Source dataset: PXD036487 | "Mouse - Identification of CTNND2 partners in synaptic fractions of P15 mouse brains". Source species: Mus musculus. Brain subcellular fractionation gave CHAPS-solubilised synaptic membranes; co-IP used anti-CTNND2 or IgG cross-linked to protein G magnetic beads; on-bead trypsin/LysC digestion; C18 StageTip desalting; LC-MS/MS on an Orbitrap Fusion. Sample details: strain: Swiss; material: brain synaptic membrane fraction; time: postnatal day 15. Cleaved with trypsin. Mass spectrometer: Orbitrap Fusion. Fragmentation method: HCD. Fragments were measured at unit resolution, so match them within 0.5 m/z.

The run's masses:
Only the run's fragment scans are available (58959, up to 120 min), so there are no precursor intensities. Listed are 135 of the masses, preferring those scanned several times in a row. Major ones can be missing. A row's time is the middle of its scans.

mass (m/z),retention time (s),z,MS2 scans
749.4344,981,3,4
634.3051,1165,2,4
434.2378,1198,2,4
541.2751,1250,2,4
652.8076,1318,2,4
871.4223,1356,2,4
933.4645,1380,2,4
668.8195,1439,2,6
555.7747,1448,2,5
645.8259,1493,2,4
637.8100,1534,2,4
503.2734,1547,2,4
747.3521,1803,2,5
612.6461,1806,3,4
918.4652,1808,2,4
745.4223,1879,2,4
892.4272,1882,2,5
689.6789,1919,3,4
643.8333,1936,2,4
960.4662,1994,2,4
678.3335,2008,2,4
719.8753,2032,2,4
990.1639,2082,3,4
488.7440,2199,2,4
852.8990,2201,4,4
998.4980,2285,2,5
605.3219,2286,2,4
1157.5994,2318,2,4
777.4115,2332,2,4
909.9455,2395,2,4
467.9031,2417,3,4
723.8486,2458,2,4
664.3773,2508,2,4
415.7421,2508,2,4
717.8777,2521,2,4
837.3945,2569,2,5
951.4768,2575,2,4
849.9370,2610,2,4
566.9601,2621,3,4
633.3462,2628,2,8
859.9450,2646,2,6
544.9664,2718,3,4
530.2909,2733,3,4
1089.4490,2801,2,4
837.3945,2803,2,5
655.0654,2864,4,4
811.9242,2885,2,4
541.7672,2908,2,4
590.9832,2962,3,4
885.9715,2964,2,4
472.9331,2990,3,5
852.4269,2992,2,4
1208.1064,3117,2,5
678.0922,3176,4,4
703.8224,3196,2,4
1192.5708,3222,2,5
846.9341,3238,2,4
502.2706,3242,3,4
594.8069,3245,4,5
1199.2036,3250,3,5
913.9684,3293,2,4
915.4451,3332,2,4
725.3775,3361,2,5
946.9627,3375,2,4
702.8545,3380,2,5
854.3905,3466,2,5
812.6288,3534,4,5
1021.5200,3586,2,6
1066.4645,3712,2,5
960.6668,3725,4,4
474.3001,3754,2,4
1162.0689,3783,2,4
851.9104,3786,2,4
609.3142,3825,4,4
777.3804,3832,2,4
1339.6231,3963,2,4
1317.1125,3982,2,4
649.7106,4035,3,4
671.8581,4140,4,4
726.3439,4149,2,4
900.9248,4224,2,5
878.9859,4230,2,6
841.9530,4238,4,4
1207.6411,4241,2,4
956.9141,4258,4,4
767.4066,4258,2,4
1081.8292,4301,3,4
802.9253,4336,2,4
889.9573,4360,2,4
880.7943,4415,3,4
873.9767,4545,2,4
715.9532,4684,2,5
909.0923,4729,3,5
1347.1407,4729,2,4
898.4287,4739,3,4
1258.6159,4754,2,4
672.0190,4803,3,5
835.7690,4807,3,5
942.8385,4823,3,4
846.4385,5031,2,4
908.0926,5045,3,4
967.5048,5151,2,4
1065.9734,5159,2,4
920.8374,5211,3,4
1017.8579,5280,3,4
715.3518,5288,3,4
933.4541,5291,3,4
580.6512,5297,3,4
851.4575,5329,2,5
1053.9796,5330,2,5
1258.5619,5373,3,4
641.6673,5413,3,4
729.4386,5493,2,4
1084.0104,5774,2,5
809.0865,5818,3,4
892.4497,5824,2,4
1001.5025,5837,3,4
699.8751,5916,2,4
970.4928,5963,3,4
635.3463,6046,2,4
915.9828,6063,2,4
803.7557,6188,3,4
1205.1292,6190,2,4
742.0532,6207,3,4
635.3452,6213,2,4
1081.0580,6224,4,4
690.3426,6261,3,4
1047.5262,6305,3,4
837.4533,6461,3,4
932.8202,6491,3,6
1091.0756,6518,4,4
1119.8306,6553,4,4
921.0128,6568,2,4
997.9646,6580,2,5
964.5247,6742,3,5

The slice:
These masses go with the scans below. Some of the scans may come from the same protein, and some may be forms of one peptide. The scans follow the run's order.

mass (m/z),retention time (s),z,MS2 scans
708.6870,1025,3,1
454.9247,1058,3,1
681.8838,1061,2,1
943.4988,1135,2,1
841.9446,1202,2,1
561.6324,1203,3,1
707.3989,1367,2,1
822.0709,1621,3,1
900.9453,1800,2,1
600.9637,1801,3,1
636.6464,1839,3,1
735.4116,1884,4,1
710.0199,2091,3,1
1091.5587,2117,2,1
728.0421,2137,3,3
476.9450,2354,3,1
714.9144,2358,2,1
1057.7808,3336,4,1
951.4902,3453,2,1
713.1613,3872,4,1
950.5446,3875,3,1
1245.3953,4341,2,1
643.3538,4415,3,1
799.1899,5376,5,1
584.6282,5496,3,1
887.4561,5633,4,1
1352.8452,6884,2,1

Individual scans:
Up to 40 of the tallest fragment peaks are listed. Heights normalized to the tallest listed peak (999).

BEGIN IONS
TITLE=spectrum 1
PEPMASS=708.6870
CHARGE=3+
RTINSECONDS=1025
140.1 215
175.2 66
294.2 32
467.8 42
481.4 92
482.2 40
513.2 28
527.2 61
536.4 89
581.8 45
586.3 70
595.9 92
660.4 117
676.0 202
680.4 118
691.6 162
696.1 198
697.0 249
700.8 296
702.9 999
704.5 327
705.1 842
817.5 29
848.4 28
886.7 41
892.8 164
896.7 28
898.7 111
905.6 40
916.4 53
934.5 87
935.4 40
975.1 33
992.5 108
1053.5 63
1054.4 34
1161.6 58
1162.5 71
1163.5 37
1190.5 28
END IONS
Top candidate: RSNIDSNEHHHHGITTIR (0.90)
Marked peaks: 175.2 [y1], 660.4 [y6], 934.5 [y8], 467.8 [y8²⁺], 536.4 [y9²⁺], 916.4 [b8], 1053.5 [b9], 1190.5 [b10], 595.9 [b10²⁺ or y10-H2O²⁺], 702.9 [parent-H2O³⁺], 935.4 [y8 iso1], 1054.4 [b9 iso1]

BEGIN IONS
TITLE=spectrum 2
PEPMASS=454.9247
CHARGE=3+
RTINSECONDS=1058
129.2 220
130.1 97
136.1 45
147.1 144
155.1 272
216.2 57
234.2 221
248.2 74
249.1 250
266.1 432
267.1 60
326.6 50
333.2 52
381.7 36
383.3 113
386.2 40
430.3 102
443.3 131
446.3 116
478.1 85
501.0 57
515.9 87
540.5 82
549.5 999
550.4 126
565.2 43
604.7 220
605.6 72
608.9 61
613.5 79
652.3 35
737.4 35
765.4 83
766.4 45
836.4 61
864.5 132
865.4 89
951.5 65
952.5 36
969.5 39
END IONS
Top candidate: HQPGGGRVQIVSK (0.99)
Marked peaks: 147.1 [y1], 234.2 [y2], 333.2 [y3], 446.3 [y4], 501.0 [y10²⁺], 549.5 [y11²⁺], 613.5 [y12²⁺], 266.1 [b2], 515.9 [b10²⁺], 565.2 [b11²⁺], 608.9 [b12²⁺], 129.2 [y1-H2O], 216.2 [y2-H2O], 540.5 [y11-H2O²⁺], 248.2 [b2-H2O], 249.1 [b2-NH3], 386.2 [b8-H2O²⁺]

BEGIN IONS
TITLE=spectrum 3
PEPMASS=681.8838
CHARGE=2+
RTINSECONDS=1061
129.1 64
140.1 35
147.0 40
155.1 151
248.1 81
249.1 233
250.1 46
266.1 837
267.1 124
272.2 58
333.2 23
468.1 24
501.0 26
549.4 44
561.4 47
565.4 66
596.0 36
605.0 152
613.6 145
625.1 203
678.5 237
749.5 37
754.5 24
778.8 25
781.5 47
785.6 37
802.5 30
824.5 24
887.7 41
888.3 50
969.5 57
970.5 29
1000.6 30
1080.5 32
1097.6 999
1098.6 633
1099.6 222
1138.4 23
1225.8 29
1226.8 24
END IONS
The same neutral mass as scan 2, in a different charge state and at about the same time. Shared peaks include scan 2's b2, y1, y3, y10²⁺, y11²⁺ and y12²⁺.
Top candidate: HQPGGGRVQIVSK (0.99)
Marked peaks: 147.0 [y1], 333.2 [y3], 1000.6 [y10], 501.0 [y10²⁺], 1097.6 [y11], 549.4 [y11²⁺], 1225.8 [y12], 613.6 [y12²⁺], 266.1 [b2], 129.1 [y1-H2O], 1080.5 [y11-NH3], 248.1 [b2-H2O], 249.1 [b2-NH3], 1098.6 [y11 iso1], 1226.8 [y12 iso1]

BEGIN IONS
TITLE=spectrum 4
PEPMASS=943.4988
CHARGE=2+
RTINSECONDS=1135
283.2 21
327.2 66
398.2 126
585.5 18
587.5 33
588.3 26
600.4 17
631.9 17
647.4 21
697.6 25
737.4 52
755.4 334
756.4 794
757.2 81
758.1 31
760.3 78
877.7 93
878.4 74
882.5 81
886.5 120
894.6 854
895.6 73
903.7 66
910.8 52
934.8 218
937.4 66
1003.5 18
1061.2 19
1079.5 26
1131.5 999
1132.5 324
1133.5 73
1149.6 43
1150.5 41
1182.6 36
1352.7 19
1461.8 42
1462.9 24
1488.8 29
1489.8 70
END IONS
Top candidate: RTS[Phospho]PSKPSSAPALKPGPK (0.80) / RT[Phospho]SPSKPSSAPALKPGPK (0.05)
Marked peaks (best match): 398.2 [y4], 878.4 [y9], 1461.8 [y15], 737.4 [b6], 1079.5 [b10], 1488.8 [b14], 283.2 [y3-H2O], 327.2 [b3-H3PO4], 631.9 [b13-H3PO4²⁺], 894.6 [parent-H3PO4²⁺], 934.8 [parent-H2O²⁺], 1462.9 [y15 iso1]

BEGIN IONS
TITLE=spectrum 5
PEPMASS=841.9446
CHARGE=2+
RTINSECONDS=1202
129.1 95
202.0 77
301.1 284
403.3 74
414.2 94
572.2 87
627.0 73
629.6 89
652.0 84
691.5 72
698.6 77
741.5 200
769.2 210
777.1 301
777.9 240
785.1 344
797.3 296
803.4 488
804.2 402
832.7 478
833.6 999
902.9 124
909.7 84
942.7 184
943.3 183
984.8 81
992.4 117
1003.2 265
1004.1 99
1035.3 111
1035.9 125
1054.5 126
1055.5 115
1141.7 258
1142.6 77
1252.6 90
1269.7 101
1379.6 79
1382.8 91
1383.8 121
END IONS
Top candidate: NSVLQSGLSHQEKQK (0.99)
Marked peaks: 403.3 [y3], 797.3 [y6], 1054.5 [y9], 1141.7 [y10], 1269.7 [y11], 1382.8 [y12], 741.5 [y13²⁺], 785.1 [y14²⁺], 202.0 [b2], 301.1 [b3], 414.2 [b4], 629.6 [b6], 769.2 [b14²⁺], 129.1 [y1-H2O], 1252.6 [y11-NH3 or a12], 832.7 [parent-H2O²⁺], 1142.6 [y10 iso1]

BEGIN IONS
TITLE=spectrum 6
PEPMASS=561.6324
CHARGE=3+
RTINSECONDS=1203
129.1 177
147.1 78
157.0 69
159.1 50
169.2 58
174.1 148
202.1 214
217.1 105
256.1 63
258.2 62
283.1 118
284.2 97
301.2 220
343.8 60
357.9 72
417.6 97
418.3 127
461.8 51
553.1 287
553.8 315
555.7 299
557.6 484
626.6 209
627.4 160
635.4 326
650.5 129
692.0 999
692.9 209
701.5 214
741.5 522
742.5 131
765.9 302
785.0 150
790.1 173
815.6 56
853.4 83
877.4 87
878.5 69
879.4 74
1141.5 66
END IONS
The same neutral mass as scan 5, in a different charge state and at about the same time. Recurring here: scan 5's b2, b3, y10, y13²⁺ and y14²⁺.
Top candidate: NSVLQSGLSHQEKQK (0.90)
Marked peaks: 147.1 [y1], 1141.5 [y10], 635.4 [y11²⁺], 692.0 [y12²⁺], 461.8 [y12³⁺], 741.5 [y13²⁺], 785.0 [y14²⁺], 202.1 [b2], 301.2 [b3], 343.8 [b7²⁺], 129.1 [y1-H2O], 258.2 [y2-NH3], 283.1 [b3-H2O], 174.1 [a2], 555.7 [parent-H2O³⁺]

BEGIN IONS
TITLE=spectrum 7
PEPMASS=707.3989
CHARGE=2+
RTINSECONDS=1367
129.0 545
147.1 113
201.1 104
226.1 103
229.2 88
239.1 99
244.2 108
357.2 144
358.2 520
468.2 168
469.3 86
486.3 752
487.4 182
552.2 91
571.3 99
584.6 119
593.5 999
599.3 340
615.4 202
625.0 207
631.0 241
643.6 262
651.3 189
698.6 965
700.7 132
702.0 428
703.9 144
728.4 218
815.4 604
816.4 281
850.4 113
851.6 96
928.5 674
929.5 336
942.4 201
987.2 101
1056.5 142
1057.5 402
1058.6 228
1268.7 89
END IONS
Top candidate: LDKELSIEKPNK (0.99)
Marked peaks: 147.1 [y1], 358.2 [y3], 486.3 [y4], 615.4 [y5], 728.4 [y6], 815.4 [y7], 1057.5 [y9], 593.5 [y10²⁺], 229.2 [b2], 357.2 [b3], 599.3 [b5], 1056.5 [b9], 129.0 [y1-H2O], 244.2 [y2-NH3], 201.1 [a2], 571.3 [a5], 468.2 [b4-H2O or y4-H2O], 928.5 [y8 or b8], 698.6 [parent-H2O²⁺], 487.4 [y4 iso1], 816.4 [y7 iso1], 1058.6 [y9 iso1]

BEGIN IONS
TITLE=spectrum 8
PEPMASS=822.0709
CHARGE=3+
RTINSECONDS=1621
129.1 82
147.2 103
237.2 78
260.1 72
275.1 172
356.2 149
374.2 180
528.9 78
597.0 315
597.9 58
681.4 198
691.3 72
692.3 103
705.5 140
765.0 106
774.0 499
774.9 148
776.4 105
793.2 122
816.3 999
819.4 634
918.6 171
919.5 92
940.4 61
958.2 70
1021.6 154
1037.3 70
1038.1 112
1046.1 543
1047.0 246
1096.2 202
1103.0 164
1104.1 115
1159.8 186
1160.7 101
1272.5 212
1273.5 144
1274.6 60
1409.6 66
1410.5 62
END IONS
Top candidate: SSSEPSRVGVNGDHHVPGNQYLK (0.90)
Marked peaks: 147.2 [y1], 260.1 [y2], 819.4 [y7], 918.6 [y8], 597.0 [y10²⁺], 692.3 [y19³⁺], 793.2 [y22³⁺], 1272.5 [b13], 1409.6 [b14], 705.5 [b14²⁺], 774.0 [b15²⁺], 1021.6 [b20²⁺], 681.4 [b20³⁺], 1103.0 [b21²⁺], 1159.8 [b22²⁺], 129.1 [y1-H2O], 765.0 [b15-H2O²⁺], 816.3 [parent-H2O³⁺], 919.5 [y8 iso1], 1273.5 [b13 iso1], 1410.5 [b14 iso1]

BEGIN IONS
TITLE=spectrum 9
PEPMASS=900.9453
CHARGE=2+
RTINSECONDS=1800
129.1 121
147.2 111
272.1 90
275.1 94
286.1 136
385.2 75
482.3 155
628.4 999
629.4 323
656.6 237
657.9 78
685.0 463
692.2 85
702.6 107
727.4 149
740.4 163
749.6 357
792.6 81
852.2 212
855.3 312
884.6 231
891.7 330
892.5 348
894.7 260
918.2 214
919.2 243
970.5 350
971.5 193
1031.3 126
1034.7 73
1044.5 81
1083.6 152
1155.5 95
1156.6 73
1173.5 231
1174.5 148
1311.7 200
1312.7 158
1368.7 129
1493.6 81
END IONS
Top candidate: SSEEGPMLDQVPQQKK (0.99)
Marked peaks: 275.1 [y2], 628.4 [y5], 727.4 [y6], 970.5 [y8], 1083.6 [y9], 1311.7 [y11], 656.6 [y11²⁺], 1368.7 [y12], 685.0 [y12²⁺], 749.6 [y13²⁺], 1173.5 [b11], 129.1 [y1-H2O], 385.2 [y3-H2O], 740.4 [y13-H2O²⁺], 286.1 [b3-H2O], 1155.5 [b11-H2O], 147.2 [y1 or a2], 891.7 [parent-H2O²⁺], 629.4 [y5 iso1], 971.5 [y8 iso1], 1174.5 [b11 iso1], 1312.7 [y11 iso1]

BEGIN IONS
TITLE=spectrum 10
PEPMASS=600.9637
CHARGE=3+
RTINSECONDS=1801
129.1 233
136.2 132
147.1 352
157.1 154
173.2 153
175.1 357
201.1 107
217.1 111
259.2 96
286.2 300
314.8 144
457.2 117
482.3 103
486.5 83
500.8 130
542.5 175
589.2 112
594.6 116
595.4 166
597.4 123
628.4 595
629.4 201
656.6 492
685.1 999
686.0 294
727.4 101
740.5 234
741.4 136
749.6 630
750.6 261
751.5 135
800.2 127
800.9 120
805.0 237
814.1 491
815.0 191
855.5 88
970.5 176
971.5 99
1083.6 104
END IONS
The same neutral mass as scan 9, in a different charge state and at about the same time. Recurring here: that scan's y5, y6, y8, y9, y11²⁺, y12²⁺ and y13²⁺.
Top candidate: SSEEGPMLDQVPQQKK (0.99)
Marked peaks: 147.1 [y1], 628.4 [y5], 314.8 [y5²⁺], 727.4 [y6], 855.5 [y7], 970.5 [y8], 1083.6 [y9], 542.5 [y9²⁺], 656.6 [y11²⁺], 685.1 [y12²⁺], 457.2 [y12³⁺], 749.6 [y13²⁺], 814.1 [y14²⁺], 175.1 [b2], 129.1 [y1-H2O], 740.5 [y13-H2O²⁺], 805.0 [y14-H2O²⁺], 157.1 [b2-H2O], 286.2 [b3-H2O], 629.4 [y5 iso1], 971.5 [y8 iso1]

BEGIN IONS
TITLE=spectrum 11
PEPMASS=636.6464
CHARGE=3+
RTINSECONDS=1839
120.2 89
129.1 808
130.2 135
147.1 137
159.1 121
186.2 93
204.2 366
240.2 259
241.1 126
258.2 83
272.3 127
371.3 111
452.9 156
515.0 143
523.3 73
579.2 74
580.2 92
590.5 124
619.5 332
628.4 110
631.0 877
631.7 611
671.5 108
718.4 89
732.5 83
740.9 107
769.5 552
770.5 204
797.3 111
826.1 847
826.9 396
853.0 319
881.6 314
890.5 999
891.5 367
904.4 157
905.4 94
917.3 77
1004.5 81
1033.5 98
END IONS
Top candidate: KEIGQDGFEWQRTEGK (0.99)
Marked peaks: 147.1 [y1], 204.2 [y2], 590.5 [y5], 718.4 [y6], 904.4 [y7], 452.9 [y7²⁺], 1033.5 [y8], 619.5 [y10²⁺], 740.9 [y12²⁺], 769.5 [y13²⁺], 826.1 [y14²⁺], 890.5 [y15²⁺], 258.2 [b2], 371.3 [b3], 671.5 [b6], 1004.5 [b9], 853.0 [b14²⁺], 881.6 [b15²⁺], 129.1 [y1-H2O], 240.2 [b2-H2O], 186.2 [b3²⁺ or y2-H2O], 631.0 [parent-H2O³⁺], 120.2 [imm F], 159.1 [imm W], 905.4 [y7 iso1]

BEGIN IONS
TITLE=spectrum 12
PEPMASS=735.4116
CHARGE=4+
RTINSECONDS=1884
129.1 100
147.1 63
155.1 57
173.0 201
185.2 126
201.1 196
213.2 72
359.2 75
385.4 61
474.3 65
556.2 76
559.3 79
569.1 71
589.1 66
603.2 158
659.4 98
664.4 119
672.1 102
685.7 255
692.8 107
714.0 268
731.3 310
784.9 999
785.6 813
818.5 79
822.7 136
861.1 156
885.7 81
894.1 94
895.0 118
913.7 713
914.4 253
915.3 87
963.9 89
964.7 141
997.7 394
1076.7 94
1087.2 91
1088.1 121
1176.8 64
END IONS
Top candidate: AEGTDIPTVKPLKPRPEPPKKPSNWR (0.90)
Marked peaks: 659.4 [y5], 685.7 [y17³⁺], 1176.8 [y20²⁺], 784.9 [y20³⁺], 822.7 [y21³⁺], 861.1 [y22³⁺], 913.7 [y24³⁺], 201.1 [b2], 359.2 [b4], 474.3 [b5], 785.6 [b8], 1076.7 [b20²⁺], 569.1 [b6-H2O], 173.0 [a2], 559.3 [a6], 963.9 [b18²⁺ or y16²⁺], 731.3 [parent-H2O⁴⁺]

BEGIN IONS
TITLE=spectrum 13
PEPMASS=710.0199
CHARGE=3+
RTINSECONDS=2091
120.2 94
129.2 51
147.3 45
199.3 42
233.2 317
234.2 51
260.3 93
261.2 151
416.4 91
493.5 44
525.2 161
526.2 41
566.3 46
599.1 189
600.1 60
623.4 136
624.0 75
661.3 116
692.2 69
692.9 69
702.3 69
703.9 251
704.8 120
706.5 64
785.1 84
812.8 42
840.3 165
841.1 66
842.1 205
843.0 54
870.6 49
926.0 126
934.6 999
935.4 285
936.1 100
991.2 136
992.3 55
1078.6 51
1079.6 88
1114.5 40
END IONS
Top candidate: FLGQNYYKEGPEGNDIRK (0.99)
Marked peaks: 147.3 [y1], 416.4 [y3], 702.3 [y6], 493.5 [y9²⁺], 1114.5 [y10], 703.9 [y12²⁺], 785.1 [y13²⁺], 842.1 [y14²⁺], 934.6 [y16²⁺], 623.4 [y16³⁺], 991.2 [y17²⁺], 661.3 [y17³⁺], 261.2 [b2], 129.2 [y1-H2O], 706.5 [b6-NH3], 233.2 [a2], 120.2 [imm F]

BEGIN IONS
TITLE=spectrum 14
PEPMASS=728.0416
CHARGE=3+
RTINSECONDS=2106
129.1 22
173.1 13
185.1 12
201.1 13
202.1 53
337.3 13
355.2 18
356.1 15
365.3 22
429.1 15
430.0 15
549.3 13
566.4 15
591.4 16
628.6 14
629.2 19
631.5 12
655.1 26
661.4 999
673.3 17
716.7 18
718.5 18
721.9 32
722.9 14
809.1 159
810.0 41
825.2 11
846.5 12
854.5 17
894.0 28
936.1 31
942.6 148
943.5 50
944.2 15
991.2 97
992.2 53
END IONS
Top candidate: SNPPGIPSSGSSRLPQPSTTSK (0.90)
Marked peaks: 809.1 [y16²⁺], 894.0 [y18²⁺], 942.6 [y19²⁺], 991.2 [y20²⁺], 661.4 [y20³⁺], 202.1 [b2], 129.1 [y1-H2O], 655.1 [y20-H2O³⁺]

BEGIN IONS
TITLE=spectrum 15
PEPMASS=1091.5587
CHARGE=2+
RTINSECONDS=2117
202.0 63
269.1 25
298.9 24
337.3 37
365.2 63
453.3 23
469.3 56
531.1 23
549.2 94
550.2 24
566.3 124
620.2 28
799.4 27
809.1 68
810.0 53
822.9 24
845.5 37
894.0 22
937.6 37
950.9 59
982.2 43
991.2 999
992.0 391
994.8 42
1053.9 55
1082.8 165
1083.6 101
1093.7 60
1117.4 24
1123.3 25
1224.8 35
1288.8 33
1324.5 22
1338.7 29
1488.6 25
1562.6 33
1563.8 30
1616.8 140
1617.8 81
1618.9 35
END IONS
Same neutral mass as scan 14, in a different charge state and at about the same time. Recurring here: that scan's b2, y16²⁺, y18²⁺ and y20²⁺.
Top candidate: SNPPGIPSSGSSRLPQPSTTSK (0.90)
Marked peaks: 620.2 [y6], 845.5 [y8], 1288.8 [y12], 1616.8 [y16], 809.1 [y16²⁺], 894.0 [y18²⁺], 991.2 [y20²⁺], 202.0 [b2], 453.3 [b5], 566.3 [b6], 1224.8 [b13], 1562.6 [b16], 982.2 [y20-H2O²⁺], 549.2 [b6-NH3], 1082.8 [parent-H2O²⁺], 550.2 [b6-NH3 iso1], 1617.8 [y16 iso1]

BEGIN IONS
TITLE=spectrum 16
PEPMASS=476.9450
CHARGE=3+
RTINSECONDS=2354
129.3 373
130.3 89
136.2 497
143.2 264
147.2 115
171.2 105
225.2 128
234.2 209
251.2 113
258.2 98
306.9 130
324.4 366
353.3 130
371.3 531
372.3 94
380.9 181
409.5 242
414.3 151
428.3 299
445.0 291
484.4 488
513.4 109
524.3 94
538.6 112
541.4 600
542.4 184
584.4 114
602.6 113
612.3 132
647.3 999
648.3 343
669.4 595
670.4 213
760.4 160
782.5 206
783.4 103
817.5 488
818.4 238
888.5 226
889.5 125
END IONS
Top candidate: KELGIAGLYLHSK (0.99)
Marked peaks: 147.2 [y1], 234.2 [y2], 484.4 [y4], 647.3 [y5], 324.4 [y5²⁺], 760.4 [y6], 380.9 [y6²⁺], 817.5 [y7], 409.5 [y7²⁺], 888.5 [y8], 445.0 [y8²⁺], 258.2 [b2], 428.3 [b4], 541.4 [b5], 612.3 [b6], 306.9 [b6²⁺], 669.4 [b7], 782.5 [b8], 524.3 [b5-NH3], 513.4 [a5], 353.3 [b3-H2O or y3-H2O], 371.3 [y3 or b3], 136.2 [imm Y], 542.4 [b5 iso1], 648.3 [y5 iso1], 670.4 [b7 iso1], 783.4 [b8 iso1], 818.4 [y7 iso1], 889.5 [y8 iso1]

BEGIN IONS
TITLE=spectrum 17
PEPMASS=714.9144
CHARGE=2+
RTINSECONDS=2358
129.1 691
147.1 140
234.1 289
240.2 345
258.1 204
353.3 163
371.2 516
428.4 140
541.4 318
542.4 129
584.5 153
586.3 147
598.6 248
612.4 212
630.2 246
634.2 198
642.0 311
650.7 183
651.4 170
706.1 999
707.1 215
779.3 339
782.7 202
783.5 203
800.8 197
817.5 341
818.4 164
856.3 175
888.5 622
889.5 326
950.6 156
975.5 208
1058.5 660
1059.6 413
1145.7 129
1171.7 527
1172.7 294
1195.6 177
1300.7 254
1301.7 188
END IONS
Same neutral mass as scan 16, in a different charge state and at about the same time. The peaks in common include that scan's b2, b4, b5, b6, y1, y2, y7 and y8.
Top candidate: KELGIAGLYLHSK (0.99)
Marked peaks: 147.1 [y1], 234.1 [y2], 817.5 [y7], 888.5 [y8], 1058.5 [y10], 1171.7 [y11], 586.3 [y11²⁺], 1300.7 [y12], 650.7 [y12²⁺], 258.1 [b2], 428.4 [b4], 541.4 [b5], 612.4 [b6], 1195.6 [b11], 598.6 [b11²⁺], 129.1 [y1-H2O], 240.2 [b2-H2O], 353.3 [b3-H2O], 651.4 [b7-H2O], 371.2 [y3 or b3], 642.0 [b12²⁺ or y12-H2O²⁺], 706.1 [parent-H2O²⁺], 542.4 [b5 iso1], 818.4 [y7 iso1], 889.5 [y8 iso1], 1059.6 [y10 iso1], 1172.7 [y11 iso1], 1301.7 [y12 iso1]

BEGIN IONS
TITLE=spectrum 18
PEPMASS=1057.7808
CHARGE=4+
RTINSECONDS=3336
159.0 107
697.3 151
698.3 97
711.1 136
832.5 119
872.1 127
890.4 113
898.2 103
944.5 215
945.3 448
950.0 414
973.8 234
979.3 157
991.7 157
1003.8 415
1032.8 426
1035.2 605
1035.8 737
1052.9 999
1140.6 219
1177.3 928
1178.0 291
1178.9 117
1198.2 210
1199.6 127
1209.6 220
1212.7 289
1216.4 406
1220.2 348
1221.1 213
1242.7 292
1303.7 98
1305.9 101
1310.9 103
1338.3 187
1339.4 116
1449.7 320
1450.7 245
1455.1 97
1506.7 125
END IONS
Top candidate: TLTDHEPSGIVRVEAHPENNRPIIQIPSSTEGEGSGSWK picked at isotope +3 (0.70) / TLTDHEPSGIVRVEAHPENN[Deamidated]RPIIQIPSSTEGEGSGSWK picked at isotope +2 (0.05) / TLTDHEPSGIVRVEAHPEN[Deamidated]NRPIIQIPSSTEGEGSGSWK picked at isotope +2 (0.05)
Marked peaks (best match): 1310.9 [y24²⁺], 1220.2 [y34³⁺], 697.3 [b6], 872.1 [b16²⁺], 1140.6 [b31³⁺], 1506.7 [a14], 1177.3 [b21²⁺ or y33³⁺], 159.0 [imm W]

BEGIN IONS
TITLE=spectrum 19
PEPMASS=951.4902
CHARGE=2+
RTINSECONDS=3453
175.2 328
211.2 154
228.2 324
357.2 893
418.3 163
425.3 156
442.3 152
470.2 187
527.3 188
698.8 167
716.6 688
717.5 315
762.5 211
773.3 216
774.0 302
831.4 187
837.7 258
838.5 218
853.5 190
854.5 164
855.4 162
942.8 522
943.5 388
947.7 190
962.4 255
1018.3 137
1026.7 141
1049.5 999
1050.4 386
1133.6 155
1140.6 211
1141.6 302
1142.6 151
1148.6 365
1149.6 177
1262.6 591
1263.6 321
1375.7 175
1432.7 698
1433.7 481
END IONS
Top candidate: LNEIGLNVSMDGQLKDR (0.99)
Marked peaks: 175.2 [y1], 418.3 [y3], 716.6 [y6], 831.4 [y7], 962.4 [y8], 1049.5 [y9], 1148.6 [y10], 1262.6 [y11], 1375.7 [y12], 1432.7 [y13], 773.3 [y14²⁺], 228.2 [b2], 357.2 [b3], 470.2 [b4], 527.3 [b5], 853.5 [b8], 211.2 [b2-NH3], 442.3 [a4], 942.8 [parent-H2O²⁺], 943.5 [parent-NH3²⁺], 717.5 [y6 iso1], 1050.4 [y9 iso1], 1149.6 [y10 iso1], 1263.6 [y11 iso1], 1433.7 [y13 iso1]

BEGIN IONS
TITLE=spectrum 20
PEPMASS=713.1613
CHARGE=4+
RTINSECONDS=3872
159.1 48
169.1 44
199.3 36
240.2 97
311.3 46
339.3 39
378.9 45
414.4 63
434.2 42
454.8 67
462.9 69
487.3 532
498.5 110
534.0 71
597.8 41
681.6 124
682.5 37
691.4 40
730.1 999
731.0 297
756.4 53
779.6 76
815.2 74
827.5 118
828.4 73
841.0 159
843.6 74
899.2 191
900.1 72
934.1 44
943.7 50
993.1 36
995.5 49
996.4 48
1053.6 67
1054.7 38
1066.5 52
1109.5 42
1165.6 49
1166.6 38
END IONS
Top candidate: LLPPPAAGPPAAPAAVPPAAVPARPTAPASR (0.90)
Marked peaks: 681.6 [y14²⁺], 730.1 [y15²⁺], 487.3 [y15³⁺], 779.6 [y16²⁺], 815.2 [y17²⁺], 899.2 [y19²⁺], 1053.6 [b12], 199.3 [a2], 1054.7 [b12 iso1]

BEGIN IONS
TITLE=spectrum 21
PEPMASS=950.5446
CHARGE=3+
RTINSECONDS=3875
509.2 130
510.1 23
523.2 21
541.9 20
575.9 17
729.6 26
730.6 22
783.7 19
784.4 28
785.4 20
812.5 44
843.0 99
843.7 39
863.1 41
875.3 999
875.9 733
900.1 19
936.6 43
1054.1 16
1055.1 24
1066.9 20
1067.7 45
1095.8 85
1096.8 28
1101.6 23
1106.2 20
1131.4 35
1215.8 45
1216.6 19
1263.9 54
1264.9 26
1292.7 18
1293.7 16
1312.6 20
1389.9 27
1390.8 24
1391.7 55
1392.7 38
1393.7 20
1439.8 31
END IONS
Top candidate: LLPPPAAGPPAAPAAVPPAAVPARPTAPASR (0.90)
Marked peaks: 1095.8 [y24²⁺], 1131.4 [y25²⁺], 1263.9 [y28²⁺], 843.0 [y28³⁺], 875.3 [y29³⁺], 1292.7 [b15], 1391.7 [b16], 1293.7 [b15 iso1], 1392.7 [b16 iso1]

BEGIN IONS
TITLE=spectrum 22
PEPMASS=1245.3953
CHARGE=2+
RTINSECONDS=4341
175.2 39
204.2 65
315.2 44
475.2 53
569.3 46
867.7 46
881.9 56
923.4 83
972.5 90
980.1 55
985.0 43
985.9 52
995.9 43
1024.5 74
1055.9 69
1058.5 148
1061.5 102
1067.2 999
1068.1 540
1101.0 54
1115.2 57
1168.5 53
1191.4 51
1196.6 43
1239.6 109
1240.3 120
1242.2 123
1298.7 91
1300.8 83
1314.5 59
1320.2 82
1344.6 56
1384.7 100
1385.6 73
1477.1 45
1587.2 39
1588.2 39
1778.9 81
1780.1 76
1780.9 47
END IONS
Top candidate: no confident match

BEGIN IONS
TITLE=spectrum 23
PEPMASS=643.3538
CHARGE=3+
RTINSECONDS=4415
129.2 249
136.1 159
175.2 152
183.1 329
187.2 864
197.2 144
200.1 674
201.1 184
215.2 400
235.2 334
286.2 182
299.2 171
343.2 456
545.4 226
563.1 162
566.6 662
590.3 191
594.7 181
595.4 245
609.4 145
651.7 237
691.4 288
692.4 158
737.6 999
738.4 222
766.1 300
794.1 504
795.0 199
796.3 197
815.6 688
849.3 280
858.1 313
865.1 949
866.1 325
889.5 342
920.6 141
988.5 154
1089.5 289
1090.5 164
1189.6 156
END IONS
Top candidate: AQVVDLLQKELTSAEQR (0.99)
Marked peaks: 175.2 [y1], 590.3 [y5], 691.4 [y6], 1189.6 [y10], 595.4 [y10²⁺], 651.7 [y11²⁺], 766.1 [y13²⁺], 815.6 [y14²⁺], 865.1 [y15²⁺], 200.1 [b2], 299.2 [b3], 563.1 [b10²⁺], 286.2 [y2-NH3], 183.1 [b2-NH3], 609.4 [b6-NH3], 692.4 [y6 iso1]

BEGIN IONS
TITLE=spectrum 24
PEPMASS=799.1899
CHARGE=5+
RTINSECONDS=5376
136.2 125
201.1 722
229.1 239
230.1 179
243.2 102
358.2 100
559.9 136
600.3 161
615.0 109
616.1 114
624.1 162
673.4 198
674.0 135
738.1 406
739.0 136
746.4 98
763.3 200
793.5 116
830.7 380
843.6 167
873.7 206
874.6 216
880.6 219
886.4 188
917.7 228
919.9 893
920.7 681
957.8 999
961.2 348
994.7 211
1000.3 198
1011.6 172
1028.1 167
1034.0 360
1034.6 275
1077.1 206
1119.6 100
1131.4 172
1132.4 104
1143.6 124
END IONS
Top candidate: DIENQYETQITQIEHEVSSSGQEVQSSAKEVTQLR picked at isotope +1 (0.90)
Marked peaks: 873.7 [y7], 559.9 [y10²⁺], 624.1 [y11²⁺], 673.4 [y12²⁺], 738.1 [y13²⁺], 830.7 [y15²⁺], 917.7 [y17²⁺], 961.2 [y18²⁺], 1143.6 [y21²⁺], 843.6 [y23³⁺], 886.4 [y24³⁺], 919.9 [y25³⁺], 957.8 [y26³⁺], 1000.3 [y27³⁺], 1034.0 [y28³⁺], 1131.4 [y30³⁺], 229.1 [b2], 358.2 [b3], 600.3 [b5], 763.3 [b6], 746.4 [b6-NH3], 201.1 [a2], 1077.1 [y29³⁺ or b29-H2O³⁺], 136.2 [imm Y]

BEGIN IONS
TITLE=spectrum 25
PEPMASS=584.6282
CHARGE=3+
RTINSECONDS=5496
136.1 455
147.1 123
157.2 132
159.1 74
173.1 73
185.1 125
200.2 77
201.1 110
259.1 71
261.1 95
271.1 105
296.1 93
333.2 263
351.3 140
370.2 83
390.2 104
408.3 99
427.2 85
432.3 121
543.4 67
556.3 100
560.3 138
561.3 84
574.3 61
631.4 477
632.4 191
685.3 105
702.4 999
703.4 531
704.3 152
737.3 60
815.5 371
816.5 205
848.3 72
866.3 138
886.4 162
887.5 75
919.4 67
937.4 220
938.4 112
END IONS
Top candidate: EALMEEYAIAAQVWK (0.99)
Marked peaks: 147.1 [y1], 333.2 [y2], 432.3 [y3], 560.3 [y4], 631.4 [y5], 702.4 [y6], 815.5 [y7], 408.3 [y7²⁺], 886.4 [y8], 201.1 [b2], 574.3 [b5], 866.3 [b7], 937.4 [b8], 543.4 [y4-NH3], 296.1 [b3-H2O], 427.2 [b4-H2O], 556.3 [b5-H2O], 848.3 [b7-H2O], 919.4 [b8-H2O], 173.1 [a2], 685.3 [b6-H2O or y6-NH3], 136.1 [imm Y], 159.1 [imm W], 632.4 [y5 iso1], 816.5 [y7 iso1], 887.5 [y8 iso1], 938.4 [b8 iso1]

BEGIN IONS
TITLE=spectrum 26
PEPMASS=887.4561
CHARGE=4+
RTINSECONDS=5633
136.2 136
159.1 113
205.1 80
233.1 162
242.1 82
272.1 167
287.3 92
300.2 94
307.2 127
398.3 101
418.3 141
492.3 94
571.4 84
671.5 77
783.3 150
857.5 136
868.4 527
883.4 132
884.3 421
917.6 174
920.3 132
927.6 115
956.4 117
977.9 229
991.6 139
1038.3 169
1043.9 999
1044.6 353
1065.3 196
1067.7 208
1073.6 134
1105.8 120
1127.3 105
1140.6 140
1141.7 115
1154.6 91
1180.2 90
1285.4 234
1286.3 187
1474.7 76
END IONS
Top candidate: MTGQPTITFPISHTMLDEDGTSLNSSILAALRK picked at isotope +1 (0.60)
Marked peaks: 671.5 [y6], 1180.2 [y22²⁺], 1285.4 [y24²⁺], 857.5 [y24³⁺], 977.9 [y27³⁺], 1043.9 [y29³⁺], 233.1 [b2], 418.3 [b4], 398.3 [y3-H2O], 272.1 [b3-H2O], 927.6 [b17-H2O²⁺], 205.1 [a2]

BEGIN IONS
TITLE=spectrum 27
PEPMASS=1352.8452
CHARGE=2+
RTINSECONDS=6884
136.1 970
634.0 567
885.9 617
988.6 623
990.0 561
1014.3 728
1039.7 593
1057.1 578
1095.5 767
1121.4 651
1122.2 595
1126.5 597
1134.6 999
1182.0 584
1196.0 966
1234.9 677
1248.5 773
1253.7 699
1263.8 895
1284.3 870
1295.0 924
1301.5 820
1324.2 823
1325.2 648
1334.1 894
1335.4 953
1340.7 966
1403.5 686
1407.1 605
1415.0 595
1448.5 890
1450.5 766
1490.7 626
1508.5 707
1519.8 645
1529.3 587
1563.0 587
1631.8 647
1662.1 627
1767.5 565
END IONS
Top candidate: not identified

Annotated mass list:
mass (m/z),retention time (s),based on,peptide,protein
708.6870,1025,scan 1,RSNIDSNEHHHHGITTIR,Plppr4
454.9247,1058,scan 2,HQPGGGRVQIVSK,Map4
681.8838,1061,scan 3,HQPGGGRVQIVSK,Map4
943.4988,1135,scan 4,RTS[Phospho]PSKPSSAPALKPGPK (site uncertain),Map4
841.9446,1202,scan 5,NSVLQSGLSHQEKQK,Ampd3
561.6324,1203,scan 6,NSVLQSGLSHQEKQK,Ampd3
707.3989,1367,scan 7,LDKELSIEKPNK,Map4
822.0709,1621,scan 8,SSSEPSRVGVNGDHHVPGNQYLK,Plppr4
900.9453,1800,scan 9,SSEEGPMLDQVPQQKK,Map4
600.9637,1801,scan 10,SSEEGPMLDQVPQQKK,Map4
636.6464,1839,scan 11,KEIGQDGFEWQRTEGK,Map4
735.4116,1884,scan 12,AEGTDIPTVKPLKPRPEPPKKPSNWR,Zc2hc1a
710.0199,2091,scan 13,FLGQNYYKEGPEGNDIRK,Ampd3
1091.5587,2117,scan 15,SNPPGIPSSGSSRLPQPSTTSK,Zc2hc1a
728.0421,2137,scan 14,SNPPGIPSSGSSRLPQPSTTSK,Zc2hc1a
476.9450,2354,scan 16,KELGIAGLYLHSK,Map4
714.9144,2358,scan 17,KELGIAGLYLHSK,Map4
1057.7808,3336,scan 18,TLTDHEPSGIVRVEAHPENNRPIIQIPSSTEGEGSGSWK picked at isotope +3 (uncertain),"Plppr4, if the peptide is right"
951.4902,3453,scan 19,LNEIGLNVSMDGQLKDR,Map4
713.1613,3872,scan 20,LLPPPAAGPPAAPAAVPPAAVPARPTAPASR,Sik3
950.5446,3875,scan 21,LLPPPAAGPPAAPAAVPPAAVPARPTAPASR,Sik3
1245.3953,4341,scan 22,unknown,-
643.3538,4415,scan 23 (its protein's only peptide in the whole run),AQVVDLLQKELTSAEQR,Golgb1 (rests on one peptide)
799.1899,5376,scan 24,DIENQYETQITQIEHEVSSSGQEVQSSAKEVTQLR picked at isotope +1,"KRT9 of Homo sapiens (or a close relative), a contaminant"
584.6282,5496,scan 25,EALMEEYAIAAQVWK,Ampd3
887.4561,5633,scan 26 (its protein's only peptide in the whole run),MTGQPTITFPISHTMLDEDGTSLNSSILAALRK picked at isotope +1 (uncertain),"Phka1, if the peptide is right (rests on one peptide)"
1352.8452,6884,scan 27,unknown,-

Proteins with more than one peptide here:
- Scans 1 and 8: 2 peptides of Phospholipid phosphatase-related protein type 4 (Plppr4, Q7TME0). These scans cover residues 483-505 and 690-707 of its 766 residues. Scan 18 may belong here too.
- Scans 2, 3, 4, 7, 9, 10, 11, 16, 17 and 19: 7 peptides of Microtubule-associated protein (Map4, E9PZ43). These scans cover residues 36-68, 88-99, 276-291, 408-420, 605-622 and 767-779 of its 933 residues.
- Scans 5, 6, 13 and 25: 3 peptides of AMP deaminase 3 (Ampd3, O08739). These scans cover residues 672-686 and 698-730 of its 766 residues.
- Scans 12, 14 and 15: 2 peptides of Zinc finger C2HC domain-containing protein 1A (Zc2hc1a, Q8BJH1). These scans cover residues 56-81 and 176-197 of its 324 residues.